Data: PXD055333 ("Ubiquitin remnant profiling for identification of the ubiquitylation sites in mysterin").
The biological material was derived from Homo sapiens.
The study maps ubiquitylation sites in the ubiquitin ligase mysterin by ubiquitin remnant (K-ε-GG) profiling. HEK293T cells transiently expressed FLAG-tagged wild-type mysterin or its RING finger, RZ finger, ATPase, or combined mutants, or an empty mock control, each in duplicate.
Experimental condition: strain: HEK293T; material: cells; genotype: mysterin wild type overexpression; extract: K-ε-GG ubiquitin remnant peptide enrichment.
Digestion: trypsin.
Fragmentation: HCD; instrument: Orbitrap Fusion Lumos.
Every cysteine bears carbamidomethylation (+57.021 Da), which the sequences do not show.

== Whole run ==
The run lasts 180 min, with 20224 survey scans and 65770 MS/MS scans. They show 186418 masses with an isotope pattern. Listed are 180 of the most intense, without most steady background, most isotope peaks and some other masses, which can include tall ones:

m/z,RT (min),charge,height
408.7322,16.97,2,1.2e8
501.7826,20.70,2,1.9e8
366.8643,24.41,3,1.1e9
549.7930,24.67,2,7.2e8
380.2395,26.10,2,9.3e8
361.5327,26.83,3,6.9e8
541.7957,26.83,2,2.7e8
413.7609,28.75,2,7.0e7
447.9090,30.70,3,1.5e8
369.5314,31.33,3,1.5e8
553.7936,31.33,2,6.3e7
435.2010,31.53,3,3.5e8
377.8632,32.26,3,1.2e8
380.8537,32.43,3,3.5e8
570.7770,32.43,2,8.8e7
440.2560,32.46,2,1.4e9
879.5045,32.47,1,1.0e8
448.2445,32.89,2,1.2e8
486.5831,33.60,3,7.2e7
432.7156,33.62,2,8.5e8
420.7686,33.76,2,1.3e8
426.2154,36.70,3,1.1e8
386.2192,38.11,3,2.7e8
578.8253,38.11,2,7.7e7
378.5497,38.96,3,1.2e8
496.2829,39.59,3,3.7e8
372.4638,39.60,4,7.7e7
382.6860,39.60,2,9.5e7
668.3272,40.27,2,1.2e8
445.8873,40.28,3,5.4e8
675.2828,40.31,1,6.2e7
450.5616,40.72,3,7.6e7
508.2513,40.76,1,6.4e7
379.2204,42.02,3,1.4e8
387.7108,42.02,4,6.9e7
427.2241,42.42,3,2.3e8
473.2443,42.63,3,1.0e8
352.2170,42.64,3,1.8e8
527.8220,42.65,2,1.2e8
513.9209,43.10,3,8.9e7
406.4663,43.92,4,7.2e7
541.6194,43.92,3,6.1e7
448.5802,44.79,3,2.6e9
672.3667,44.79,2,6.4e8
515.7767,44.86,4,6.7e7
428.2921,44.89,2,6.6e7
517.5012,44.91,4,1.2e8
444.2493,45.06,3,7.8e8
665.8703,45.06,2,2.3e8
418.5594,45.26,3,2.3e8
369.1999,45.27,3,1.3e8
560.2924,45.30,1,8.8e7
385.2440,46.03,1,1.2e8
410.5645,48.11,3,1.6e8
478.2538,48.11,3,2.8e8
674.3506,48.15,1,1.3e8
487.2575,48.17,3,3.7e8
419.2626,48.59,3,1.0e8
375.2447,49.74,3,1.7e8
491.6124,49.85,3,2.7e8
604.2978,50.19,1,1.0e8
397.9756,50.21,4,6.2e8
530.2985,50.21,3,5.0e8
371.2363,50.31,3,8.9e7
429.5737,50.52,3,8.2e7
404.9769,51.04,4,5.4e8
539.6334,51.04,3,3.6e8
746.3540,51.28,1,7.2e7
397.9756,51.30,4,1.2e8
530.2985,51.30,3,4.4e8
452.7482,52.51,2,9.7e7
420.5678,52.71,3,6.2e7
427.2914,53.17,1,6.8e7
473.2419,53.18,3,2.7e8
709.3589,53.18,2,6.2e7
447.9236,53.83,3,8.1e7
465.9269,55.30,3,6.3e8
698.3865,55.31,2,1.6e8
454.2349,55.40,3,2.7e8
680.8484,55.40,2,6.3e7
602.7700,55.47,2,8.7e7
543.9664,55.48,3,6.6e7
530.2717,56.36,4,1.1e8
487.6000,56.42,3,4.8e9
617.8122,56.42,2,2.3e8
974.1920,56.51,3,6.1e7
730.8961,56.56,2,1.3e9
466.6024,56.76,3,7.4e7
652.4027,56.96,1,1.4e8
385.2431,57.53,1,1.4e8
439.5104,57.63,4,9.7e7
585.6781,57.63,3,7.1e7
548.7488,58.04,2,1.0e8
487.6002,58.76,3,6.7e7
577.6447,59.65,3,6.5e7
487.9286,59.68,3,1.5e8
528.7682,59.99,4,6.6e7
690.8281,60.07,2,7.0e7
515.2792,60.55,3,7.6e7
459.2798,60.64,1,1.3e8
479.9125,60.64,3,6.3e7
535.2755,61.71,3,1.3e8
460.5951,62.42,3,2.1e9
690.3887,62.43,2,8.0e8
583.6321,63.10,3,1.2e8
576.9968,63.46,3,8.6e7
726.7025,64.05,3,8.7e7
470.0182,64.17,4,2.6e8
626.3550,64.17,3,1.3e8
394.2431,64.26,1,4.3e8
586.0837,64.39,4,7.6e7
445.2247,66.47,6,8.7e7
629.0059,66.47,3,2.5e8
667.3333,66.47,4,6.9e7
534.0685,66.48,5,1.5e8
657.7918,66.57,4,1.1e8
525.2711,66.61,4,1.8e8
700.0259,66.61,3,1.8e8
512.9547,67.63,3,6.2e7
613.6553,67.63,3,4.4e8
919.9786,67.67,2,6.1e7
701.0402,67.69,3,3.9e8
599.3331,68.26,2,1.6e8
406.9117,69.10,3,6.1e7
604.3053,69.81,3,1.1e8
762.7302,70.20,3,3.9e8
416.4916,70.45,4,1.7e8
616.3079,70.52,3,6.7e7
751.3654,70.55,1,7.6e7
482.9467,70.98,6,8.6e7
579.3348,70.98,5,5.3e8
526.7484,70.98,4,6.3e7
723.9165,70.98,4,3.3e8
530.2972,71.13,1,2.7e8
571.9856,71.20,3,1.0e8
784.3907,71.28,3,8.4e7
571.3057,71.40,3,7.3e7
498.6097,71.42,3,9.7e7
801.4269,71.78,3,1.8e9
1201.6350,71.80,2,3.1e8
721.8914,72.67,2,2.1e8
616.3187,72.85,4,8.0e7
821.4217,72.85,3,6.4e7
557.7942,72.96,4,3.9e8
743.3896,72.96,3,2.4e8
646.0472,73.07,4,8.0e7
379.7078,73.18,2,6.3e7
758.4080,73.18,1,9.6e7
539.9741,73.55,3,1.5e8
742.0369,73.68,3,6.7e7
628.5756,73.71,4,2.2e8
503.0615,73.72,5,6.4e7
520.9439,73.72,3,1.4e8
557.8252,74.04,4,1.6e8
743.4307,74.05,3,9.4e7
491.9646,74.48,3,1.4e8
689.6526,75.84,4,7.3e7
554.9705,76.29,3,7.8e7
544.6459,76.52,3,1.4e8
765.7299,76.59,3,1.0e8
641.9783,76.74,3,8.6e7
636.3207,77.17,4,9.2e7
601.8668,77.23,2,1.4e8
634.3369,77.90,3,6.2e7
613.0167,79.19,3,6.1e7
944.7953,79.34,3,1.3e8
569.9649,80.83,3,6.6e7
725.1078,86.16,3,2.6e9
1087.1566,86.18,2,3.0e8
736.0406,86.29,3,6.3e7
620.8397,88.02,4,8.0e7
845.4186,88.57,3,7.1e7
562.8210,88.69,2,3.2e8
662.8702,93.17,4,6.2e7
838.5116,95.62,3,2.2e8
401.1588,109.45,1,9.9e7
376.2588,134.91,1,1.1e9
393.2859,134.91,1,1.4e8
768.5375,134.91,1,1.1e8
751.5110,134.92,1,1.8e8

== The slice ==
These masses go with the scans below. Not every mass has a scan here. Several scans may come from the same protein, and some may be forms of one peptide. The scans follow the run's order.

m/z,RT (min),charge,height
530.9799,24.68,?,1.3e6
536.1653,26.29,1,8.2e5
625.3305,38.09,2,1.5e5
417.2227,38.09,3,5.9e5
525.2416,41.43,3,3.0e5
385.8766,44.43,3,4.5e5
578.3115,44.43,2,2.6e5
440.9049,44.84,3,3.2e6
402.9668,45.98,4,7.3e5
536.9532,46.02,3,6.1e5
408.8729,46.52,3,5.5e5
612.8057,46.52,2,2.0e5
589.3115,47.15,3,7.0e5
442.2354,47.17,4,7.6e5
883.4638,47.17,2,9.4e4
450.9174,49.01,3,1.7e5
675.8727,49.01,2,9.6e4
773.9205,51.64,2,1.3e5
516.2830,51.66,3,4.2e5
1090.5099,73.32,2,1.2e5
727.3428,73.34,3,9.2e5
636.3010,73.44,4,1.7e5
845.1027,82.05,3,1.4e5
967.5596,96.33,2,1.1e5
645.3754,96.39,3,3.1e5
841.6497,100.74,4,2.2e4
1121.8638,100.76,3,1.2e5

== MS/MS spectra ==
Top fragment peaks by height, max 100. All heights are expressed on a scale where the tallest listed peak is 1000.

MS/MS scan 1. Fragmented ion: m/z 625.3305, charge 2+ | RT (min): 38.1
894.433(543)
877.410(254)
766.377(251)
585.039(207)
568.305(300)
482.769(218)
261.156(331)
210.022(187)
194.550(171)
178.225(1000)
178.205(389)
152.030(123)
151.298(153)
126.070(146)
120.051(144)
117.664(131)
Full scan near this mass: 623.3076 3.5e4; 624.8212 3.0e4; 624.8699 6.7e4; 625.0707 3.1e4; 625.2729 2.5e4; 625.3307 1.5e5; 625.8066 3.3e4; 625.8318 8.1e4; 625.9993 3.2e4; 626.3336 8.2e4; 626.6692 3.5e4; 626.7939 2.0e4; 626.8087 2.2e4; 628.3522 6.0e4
Rank 1: K(gg)LQEYNVGGK
Est. probability: 90%
Lower-ranked matches: none close
From: Large proline-rich protein BAG6 (BAG6, P46379)
Peak labels: y3 261.156, y7 766.377, y8-NH3 877.410, y8 894.433

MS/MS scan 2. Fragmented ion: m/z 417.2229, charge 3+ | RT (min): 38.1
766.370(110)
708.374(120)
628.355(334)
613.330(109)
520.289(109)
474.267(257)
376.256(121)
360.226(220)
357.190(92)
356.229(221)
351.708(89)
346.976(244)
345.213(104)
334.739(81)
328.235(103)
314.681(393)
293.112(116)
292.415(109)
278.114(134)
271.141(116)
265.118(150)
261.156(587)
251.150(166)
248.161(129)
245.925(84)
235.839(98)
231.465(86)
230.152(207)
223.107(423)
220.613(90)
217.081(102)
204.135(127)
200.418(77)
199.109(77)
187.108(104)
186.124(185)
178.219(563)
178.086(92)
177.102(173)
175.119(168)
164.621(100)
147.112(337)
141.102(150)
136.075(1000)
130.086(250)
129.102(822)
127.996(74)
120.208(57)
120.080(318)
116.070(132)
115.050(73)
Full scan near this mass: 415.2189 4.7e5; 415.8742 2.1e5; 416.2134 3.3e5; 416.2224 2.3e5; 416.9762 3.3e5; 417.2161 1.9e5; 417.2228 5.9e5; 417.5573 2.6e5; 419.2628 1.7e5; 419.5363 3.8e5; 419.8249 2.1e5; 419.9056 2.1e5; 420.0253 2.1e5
Rank 1: K(gg)LQEYNVGGK
Est. probability: 99%
Lower-ranked matches: none close
From: Large proline-rich protein BAG6 (BAG6, P46379)
Peak labels: y1-H2O 129.102, y1-NH3 130.086, imm. Y 136.075, y1 147.112, y2-H2O 186.124, y2-NH3 187.108, y2 204.135, y3 261.156, int NVG 271.141, a2 328.235, b2 356.229, y4 360.226, y5 474.267, b4 613.330, y7 766.370

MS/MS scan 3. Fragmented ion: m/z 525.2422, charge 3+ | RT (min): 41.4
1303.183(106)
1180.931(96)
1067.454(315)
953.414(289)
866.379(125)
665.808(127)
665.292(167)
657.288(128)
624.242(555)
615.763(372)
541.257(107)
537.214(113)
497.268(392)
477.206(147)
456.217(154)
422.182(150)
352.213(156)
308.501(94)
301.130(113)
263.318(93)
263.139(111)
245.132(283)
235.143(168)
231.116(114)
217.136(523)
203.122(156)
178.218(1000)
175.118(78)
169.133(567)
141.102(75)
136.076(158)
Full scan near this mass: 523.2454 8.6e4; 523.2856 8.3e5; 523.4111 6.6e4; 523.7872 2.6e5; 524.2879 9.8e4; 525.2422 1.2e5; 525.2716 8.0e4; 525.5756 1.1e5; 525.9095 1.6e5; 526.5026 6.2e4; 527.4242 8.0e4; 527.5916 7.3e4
Rank 1: LMVYNSK(gg)SDSCR
Est. probability: 99%
Lower-ranked matches: none close
From: Golgi reassembly-stacking protein 1 (GORASP1, Q9BQQ3)
Peak labels: imm. Y 136.076, y1 175.118, int MV-CO 203.122, a2 217.136, int MV 231.116, int VY-CO 235.143, b2 245.132, int VY 263.139, y3 422.182, y7++ 477.206, y4 537.214, y9++ 615.763, y5 624.242, y10++ 665.292, y6 866.379, y7 953.414, y8 1067.454

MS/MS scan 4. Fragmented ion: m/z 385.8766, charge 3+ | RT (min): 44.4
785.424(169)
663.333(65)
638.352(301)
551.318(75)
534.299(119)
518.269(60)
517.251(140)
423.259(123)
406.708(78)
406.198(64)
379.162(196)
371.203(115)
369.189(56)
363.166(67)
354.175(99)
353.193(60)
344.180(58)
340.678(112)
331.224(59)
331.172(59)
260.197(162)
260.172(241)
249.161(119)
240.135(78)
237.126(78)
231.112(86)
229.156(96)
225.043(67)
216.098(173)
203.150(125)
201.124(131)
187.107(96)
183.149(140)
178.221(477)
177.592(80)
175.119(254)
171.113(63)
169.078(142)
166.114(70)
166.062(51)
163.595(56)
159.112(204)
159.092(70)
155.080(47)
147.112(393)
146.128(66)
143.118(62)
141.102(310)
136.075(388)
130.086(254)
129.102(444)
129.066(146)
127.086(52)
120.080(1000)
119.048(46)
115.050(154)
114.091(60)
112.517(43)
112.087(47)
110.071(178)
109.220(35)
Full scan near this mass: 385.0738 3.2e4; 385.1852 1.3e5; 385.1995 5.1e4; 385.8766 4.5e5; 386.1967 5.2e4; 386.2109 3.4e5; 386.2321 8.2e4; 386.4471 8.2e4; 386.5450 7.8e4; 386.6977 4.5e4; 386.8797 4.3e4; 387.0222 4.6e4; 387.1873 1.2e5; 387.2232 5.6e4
Rank 1: K(gg)QFSQYIK
Est. probability: 99%
Lower-ranked matches: none close
From: Large ribosomal subunit protein uL18 (RPL5, P46777)
Peak labels: imm. F 120.080, y1-H2O 129.102, y1-NH3 130.086, imm. Y 136.075, y1 147.112, b2-NH3++ 177.592, y2 260.197, b2-H2O 353.193, b2-NH3 354.175, int QFS 363.166, b2 371.203, int SQY 379.162, y3 423.259, b3 518.269, y4-NH3 534.299, y4 551.318, y5 638.352, y6 785.424

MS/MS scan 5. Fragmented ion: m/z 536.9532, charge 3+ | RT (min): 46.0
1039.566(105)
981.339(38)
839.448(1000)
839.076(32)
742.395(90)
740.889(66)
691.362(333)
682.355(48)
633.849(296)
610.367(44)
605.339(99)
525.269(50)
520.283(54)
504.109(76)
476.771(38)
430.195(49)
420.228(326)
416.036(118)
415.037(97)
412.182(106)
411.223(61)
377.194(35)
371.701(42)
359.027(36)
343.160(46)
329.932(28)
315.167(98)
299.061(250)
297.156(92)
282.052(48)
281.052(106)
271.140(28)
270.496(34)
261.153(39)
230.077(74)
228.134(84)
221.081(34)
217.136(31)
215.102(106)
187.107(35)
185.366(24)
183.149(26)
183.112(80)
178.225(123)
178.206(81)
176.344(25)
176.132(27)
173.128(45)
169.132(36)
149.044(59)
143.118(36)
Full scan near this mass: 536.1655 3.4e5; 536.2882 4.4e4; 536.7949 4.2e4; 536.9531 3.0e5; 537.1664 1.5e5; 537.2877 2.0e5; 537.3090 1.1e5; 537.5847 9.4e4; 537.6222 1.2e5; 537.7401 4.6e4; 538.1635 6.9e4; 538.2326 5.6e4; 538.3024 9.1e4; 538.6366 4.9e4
Rank 1: GAVDGGLSIPHSTK(gg)R
Est. probability: 99%
Lower-ranked matches: none close
From: Large ribosomal subunit protein uL18 (RPL5, P46777)
Peak labels: int VD-CO 187.107, int VD 215.102, b3 228.134, int DGG 230.077, a4 315.167, b4 343.160, y5++ 371.701, y6-H2O++ 411.223, y6++ 420.228, y7++ 476.771, y8++ 520.283, y4 605.339, y11++ 633.849, y12-H2O++ 682.355, y12++ 691.362, y13++ 740.889, y5 742.395, y6 839.448, y8 1039.566

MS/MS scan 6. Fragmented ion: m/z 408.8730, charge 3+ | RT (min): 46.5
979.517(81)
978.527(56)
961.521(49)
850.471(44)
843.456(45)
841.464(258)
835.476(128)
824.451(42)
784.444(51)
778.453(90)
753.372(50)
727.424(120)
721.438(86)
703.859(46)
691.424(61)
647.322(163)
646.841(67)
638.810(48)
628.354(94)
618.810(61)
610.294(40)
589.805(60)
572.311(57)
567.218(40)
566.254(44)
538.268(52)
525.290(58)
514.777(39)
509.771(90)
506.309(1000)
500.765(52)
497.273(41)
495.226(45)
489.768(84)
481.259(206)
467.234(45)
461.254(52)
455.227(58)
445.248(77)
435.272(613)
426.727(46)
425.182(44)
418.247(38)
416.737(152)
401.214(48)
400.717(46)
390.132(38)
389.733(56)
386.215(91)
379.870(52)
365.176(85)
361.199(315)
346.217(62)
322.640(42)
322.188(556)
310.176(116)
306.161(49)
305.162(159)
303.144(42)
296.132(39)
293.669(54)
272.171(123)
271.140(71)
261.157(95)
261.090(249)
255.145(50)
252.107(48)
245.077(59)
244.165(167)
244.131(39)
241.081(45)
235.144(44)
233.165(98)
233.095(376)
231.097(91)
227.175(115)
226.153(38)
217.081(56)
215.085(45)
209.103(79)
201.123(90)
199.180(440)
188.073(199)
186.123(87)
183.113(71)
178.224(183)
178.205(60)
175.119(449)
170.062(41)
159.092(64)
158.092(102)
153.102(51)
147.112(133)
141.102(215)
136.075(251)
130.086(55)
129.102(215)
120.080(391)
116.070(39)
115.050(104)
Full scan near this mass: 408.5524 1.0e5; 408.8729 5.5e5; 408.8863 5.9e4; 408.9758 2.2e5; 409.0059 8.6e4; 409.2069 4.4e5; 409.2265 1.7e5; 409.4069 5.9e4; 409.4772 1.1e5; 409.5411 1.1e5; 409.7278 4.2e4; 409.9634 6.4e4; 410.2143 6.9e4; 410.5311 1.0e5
Rank 1: MEESK(gg)ALFR
Est. probability: 99%
Lower-ranked matches: none close
From: Guanine nucleotide-binding protein subunit alpha-11 (GNA11, P29992) (or a close relative)
Peak labels: imm. F 120.080, y1-NH3 158.092, y1 175.119, a2 233.095, b2 261.090, y2-NH3 305.162, y2 322.188, b3 390.132, int SK(gg)A 401.214, y6++ 418.247, y3 435.272, y4 506.309, y6 835.476

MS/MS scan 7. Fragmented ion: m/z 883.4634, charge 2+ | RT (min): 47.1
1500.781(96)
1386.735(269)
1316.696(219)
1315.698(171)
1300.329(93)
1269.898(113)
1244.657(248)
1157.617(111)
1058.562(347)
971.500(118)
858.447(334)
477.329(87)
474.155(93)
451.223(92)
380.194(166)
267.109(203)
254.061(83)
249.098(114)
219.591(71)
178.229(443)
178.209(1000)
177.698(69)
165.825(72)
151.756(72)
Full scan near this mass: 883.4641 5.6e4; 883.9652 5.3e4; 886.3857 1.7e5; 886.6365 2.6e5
Rank 1: EHIAASVSIPSEK(gg)QR
Est. probability: 99%
Lower-ranked matches: none close
From: Large proline-rich protein BAG6 (BAG6, P46379)
Peak labels: b2-H2O 249.098, b2 267.109, b3 380.194, y6 858.447, y8 1058.562, y9 1157.617, y10 1244.657, y11 1315.698, y11 M+1 1316.696, y12 1386.735

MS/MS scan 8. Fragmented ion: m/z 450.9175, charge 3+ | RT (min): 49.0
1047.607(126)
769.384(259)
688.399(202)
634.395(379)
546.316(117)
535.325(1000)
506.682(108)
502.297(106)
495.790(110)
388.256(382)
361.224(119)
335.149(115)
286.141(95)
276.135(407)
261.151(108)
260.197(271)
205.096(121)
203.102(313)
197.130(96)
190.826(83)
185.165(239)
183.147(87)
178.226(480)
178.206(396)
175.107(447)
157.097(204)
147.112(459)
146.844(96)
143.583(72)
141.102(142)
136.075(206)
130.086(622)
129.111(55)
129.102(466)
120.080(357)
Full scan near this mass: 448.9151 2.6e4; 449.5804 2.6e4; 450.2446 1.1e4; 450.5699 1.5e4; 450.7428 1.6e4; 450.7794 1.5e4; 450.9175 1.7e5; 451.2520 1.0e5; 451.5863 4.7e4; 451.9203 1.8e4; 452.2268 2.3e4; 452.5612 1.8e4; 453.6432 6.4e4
Rank 1: TTTGNK(gg)VFGALK
Est. probability: 99%
Lower-ranked matches: none close
From: Large ribosomal subunit protein uL18 (RPL5, P46777)
Peak labels: imm. F 120.080, y1-H2O 129.102, y1-NH3 130.086, y1 147.112, a2 175.107, b2 203.102, int FG 205.096, y2 260.197, int FGA 276.135, b3-H2O 286.141, y4 388.256, y8++ 495.790, y5 535.325, y6 634.395

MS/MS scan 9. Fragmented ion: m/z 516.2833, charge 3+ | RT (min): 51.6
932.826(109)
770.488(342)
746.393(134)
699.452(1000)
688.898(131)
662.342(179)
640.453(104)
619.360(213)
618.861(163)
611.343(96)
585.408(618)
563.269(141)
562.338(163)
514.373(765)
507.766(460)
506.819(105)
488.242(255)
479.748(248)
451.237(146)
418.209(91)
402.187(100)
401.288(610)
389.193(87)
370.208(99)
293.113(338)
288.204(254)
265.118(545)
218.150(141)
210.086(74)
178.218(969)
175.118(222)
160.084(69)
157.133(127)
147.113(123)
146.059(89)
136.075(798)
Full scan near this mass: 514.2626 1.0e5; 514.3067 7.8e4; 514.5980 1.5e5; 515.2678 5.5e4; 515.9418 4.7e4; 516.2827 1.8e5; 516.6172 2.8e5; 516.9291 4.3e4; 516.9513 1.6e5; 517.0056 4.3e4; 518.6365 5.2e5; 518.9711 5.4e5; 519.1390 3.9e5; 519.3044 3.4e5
Rank 1: YEQNK(gg)ANALLIR
Est. probability: 99%
Lower-ranked matches: none close
From: Guanine nucleotide-binding protein subunit alpha-11 (GNA11, P29992)
Peak labels: imm. Y 136.075, y1 175.118, a2 265.118, y2 288.204, b2 293.113, int ANAL 370.208, y3 401.288, y8++ 506.819, y4 514.373, y5 585.408, y10-NH3++ 619.360, y6 699.452, y7 770.488

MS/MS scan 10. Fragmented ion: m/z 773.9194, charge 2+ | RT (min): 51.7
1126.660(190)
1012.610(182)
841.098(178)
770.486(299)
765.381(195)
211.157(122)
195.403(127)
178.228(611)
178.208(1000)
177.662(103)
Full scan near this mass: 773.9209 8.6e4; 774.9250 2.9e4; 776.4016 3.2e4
Rank 1: YEQNK(gg)ANALLIR
Est. probability: 90%
Lower-ranked matches: none close
From: Guanine nucleotide-binding protein subunit alpha-11 (GNA11, P29992)
Peak labels: y7 770.486, y8 1012.610, y9 1126.660

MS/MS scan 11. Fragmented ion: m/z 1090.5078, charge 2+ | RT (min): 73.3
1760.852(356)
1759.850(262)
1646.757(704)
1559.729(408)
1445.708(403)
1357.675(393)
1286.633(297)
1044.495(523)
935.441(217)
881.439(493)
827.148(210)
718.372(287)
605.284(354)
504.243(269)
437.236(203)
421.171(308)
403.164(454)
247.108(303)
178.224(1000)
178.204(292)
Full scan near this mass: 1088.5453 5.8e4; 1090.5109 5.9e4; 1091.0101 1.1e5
Rank 1: EYQLSDSAK(gg)YYLTDVDR
Est. probability: 99%
Lower-ranked matches: none close
From: Guanine nucleotide-binding protein subunit alpha-11 (GNA11, P29992)
Peak labels: b3-H2O 403.164, b3 421.171, y4 504.243, y5 605.284, y6 718.372, y7 881.439, y15-H2O++ 935.441, y8 1044.495, y9 1286.633, y10 1357.675, y12 1559.729, y13 1646.757, y14 1759.850, y14 M+1 1760.852

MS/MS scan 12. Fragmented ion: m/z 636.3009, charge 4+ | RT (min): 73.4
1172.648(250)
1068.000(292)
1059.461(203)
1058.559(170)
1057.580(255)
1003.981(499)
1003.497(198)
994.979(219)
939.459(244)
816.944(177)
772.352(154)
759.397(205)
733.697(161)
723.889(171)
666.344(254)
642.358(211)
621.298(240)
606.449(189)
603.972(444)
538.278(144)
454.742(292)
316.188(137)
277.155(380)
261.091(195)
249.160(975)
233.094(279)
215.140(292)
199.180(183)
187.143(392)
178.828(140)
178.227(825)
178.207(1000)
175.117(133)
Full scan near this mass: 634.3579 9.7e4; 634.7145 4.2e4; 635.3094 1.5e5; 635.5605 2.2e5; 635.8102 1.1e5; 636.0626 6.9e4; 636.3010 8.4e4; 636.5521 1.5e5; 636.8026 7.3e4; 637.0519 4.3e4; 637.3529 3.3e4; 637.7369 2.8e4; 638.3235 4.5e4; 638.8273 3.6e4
Rank 1: YLMEEDEDAYK(gg)KQFSQYIK
Est. probability: 55%
Lower-ranked matches: YLMEEDEDAYKK(gg)QFSQYIK, probability 20%; YLMEEDEDAYKKQFSQYIK(gg), probability 15%
Too few site-determining ions to place the modification firmly.
From: Large ribosomal subunit protein uL18 (RPL5, P46777)
Peak labels, assuming the first: a2 249.160, b2 277.155, y9++ 642.358, y10++ 723.889, y16++ 1068.000

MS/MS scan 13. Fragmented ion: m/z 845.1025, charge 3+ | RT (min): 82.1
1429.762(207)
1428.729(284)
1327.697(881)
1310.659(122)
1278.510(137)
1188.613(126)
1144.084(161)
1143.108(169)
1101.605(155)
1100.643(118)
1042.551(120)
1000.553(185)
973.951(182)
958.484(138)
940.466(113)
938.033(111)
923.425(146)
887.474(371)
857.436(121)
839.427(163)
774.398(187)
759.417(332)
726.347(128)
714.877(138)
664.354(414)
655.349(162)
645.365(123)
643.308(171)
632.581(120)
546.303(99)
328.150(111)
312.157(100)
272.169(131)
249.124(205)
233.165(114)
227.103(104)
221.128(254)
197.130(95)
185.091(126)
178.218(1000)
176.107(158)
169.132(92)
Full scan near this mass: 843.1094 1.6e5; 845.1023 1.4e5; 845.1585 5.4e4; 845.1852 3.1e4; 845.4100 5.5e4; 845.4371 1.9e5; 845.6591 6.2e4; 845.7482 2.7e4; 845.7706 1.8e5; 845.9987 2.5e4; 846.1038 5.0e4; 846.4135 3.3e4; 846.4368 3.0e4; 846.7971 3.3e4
Rank 1: FTPSPVDFTITPETLQNVK(gg)ER
Est. probability: 90%
Lower-ranked matches: none close
From: Vacuolar protein sorting-associated protein 26C (VPS26C, O14972)
Peak labels: int PV-CO 169.132, int PS 185.091, int PV 197.130, a2 221.128, int PE 227.103, b2 249.124, int PVD 312.157, int TPE 328.150, y3 546.303, int PSPVDF 643.308, y4 645.365, y10-H2O++ 655.349, y10++ 664.354, y11++ 714.877, b7-H2O 726.347, y5 759.417, precursor-NH3+++ 839.427, y6 887.474, y7 1000.553, y17-NH3++ 1042.551, y8 1101.605, y19++ 1143.108, b11-H2O 1188.613, y10-NH3 1310.659, y10 1327.697, y11 1428.729

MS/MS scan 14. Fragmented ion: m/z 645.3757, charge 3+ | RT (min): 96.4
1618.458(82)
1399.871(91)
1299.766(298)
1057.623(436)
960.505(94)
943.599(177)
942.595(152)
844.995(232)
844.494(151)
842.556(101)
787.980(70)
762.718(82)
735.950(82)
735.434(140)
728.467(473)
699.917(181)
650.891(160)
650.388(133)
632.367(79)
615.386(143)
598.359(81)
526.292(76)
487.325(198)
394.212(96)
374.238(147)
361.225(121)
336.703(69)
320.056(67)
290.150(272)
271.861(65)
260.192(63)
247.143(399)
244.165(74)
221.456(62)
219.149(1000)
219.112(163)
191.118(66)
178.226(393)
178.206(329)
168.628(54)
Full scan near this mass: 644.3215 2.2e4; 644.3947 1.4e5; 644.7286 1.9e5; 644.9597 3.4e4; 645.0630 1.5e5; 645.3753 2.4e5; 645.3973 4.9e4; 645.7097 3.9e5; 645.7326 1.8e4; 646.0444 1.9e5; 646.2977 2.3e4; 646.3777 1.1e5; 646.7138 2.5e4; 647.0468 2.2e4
Rank 1: FVFAAVK(gg)DTILQLNLK
Est. probability: 99%
Lower-ranked matches: none close
From: Guanine nucleotide-binding protein subunit alpha-11 (GNA11, P29992) (or a close relative)
Peak labels: int FA-CO 191.118, int FA 219.112, a2 219.149, y4++ 244.165, b2 247.143, y2 260.192, int FAA 290.150, y3 374.238, b3 394.212, y4 487.325, y5-NH3 598.359, y5 615.386, y10++ 650.388, y10++ M+1 650.891, y11++ 699.917, y6 728.467, y12++ 735.434, y14++ 844.494, y14++ M+1 844.995, y8 942.595, y8 M+1 943.599, y9 1057.623, y10 1299.766

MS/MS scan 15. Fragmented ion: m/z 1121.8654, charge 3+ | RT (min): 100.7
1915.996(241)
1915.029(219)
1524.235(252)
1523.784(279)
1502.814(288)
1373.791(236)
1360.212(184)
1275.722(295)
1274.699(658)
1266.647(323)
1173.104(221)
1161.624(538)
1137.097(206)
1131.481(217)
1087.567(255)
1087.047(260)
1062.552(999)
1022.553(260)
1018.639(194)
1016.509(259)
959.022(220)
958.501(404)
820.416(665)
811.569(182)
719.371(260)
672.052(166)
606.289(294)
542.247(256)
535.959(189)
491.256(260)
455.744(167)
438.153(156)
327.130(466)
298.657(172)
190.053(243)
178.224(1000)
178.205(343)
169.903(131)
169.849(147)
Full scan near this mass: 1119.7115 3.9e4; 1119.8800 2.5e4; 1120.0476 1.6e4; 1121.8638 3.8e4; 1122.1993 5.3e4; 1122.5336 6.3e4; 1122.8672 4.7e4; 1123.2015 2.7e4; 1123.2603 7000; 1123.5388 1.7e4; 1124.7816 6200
Rank 1: (ac)-M(ox)EPNDSTSTAVEEPDSLEVLVK(gg)TLDSQTR
Est. probability: 90%
Lower-ranked matches: none close
From: Large proline-rich protein BAG6 (BAG6, P46379)
Peak labels: b1 190.053, int PND 327.130, y4 491.256, int PDSLE 542.247, y5 606.289, y6 719.371, y7 820.416, y8 1062.552, y18++ 1087.047, y9 1161.624, y10 1274.699, y24++ 1360.212, y11 1373.791, y12 1502.814, y16 1915.029

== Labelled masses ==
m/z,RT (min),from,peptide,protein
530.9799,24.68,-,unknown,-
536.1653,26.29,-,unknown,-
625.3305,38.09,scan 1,K(gg)LQEYNVGGK,BAG6
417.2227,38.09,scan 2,K(gg)LQEYNVGGK,BAG6
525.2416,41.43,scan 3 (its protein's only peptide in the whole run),LMVYNSK(gg)SDSCR,GORASP1 (rests on one peptide)
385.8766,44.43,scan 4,K(gg)QFSQYIK,RPL5
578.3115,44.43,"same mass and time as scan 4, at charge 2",K(gg)QFSQYIK,RPL5
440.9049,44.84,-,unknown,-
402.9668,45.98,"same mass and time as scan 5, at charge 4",GAVDGGLSIPHSTK(gg)R,RPL5
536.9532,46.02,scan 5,GAVDGGLSIPHSTK(gg)R,RPL5
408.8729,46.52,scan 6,MEESK(gg)ALFR,GNA11 (or a close relative)
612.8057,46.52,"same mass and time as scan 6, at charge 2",MEESK(gg)ALFR,GNA11 (or a close relative)
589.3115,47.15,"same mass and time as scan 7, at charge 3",EHIAASVSIPSEK(gg)QR,BAG6
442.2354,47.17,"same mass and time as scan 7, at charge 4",EHIAASVSIPSEK(gg)QR,BAG6
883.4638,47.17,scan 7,EHIAASVSIPSEK(gg)QR,BAG6
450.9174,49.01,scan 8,TTTGNK(gg)VFGALK,RPL5
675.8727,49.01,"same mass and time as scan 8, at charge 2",TTTGNK(gg)VFGALK,RPL5
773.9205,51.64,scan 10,YEQNK(gg)ANALLIR,GNA11
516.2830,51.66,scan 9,YEQNK(gg)ANALLIR,GNA11
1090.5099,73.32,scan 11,EYQLSDSAK(gg)YYLTDVDR,GNA11
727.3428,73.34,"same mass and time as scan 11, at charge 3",EYQLSDSAK(gg)YYLTDVDR,GNA11
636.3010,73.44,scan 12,YLMEEDEDAYK(gg)KQFSQYIK (site uncertain),RPL5
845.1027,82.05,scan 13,FTPSPVDFTITPETLQNVK(gg)ER,VPS26C
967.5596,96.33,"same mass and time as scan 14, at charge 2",FVFAAVK(gg)DTILQLNLK,GNA11 (or a close relative)
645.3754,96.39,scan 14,FVFAAVK(gg)DTILQLNLK,GNA11 (or a close relative)
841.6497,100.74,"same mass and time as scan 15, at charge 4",(ac)-M(ox)EPNDSTSTAVEEPDSLEVLVK(gg)TLDSQTR,BAG6
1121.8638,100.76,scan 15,(ac)-M(ox)EPNDSTSTAVEEPDSLEVLVK(gg)TLDSQTR,BAG6

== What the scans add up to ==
- Scans 1, 2, 7 and 15: 3 peptides of Large proline-rich protein BAG6 (BAG6, P46379). These scans cover residues 1-29, 44-58 and 71-80 of its 1132 residues.
- Scans 4, 5, 8 and 12: 4 peptides of Large ribosomal subunit protein uL18 (RPL5, P46777). These scans cover residues 153-179 and 210-228 of its 297 residues.
- Scans 6, 9, 10, 11 and 14: 4 peptides of Guanine nucleotide-binding protein subunit alpha-11 (GNA11, P29992). These scans cover residues 103-114, 150-166, 248-256 and 339-354 of its 359 residues. 2 of the peptides could also come from a close relative.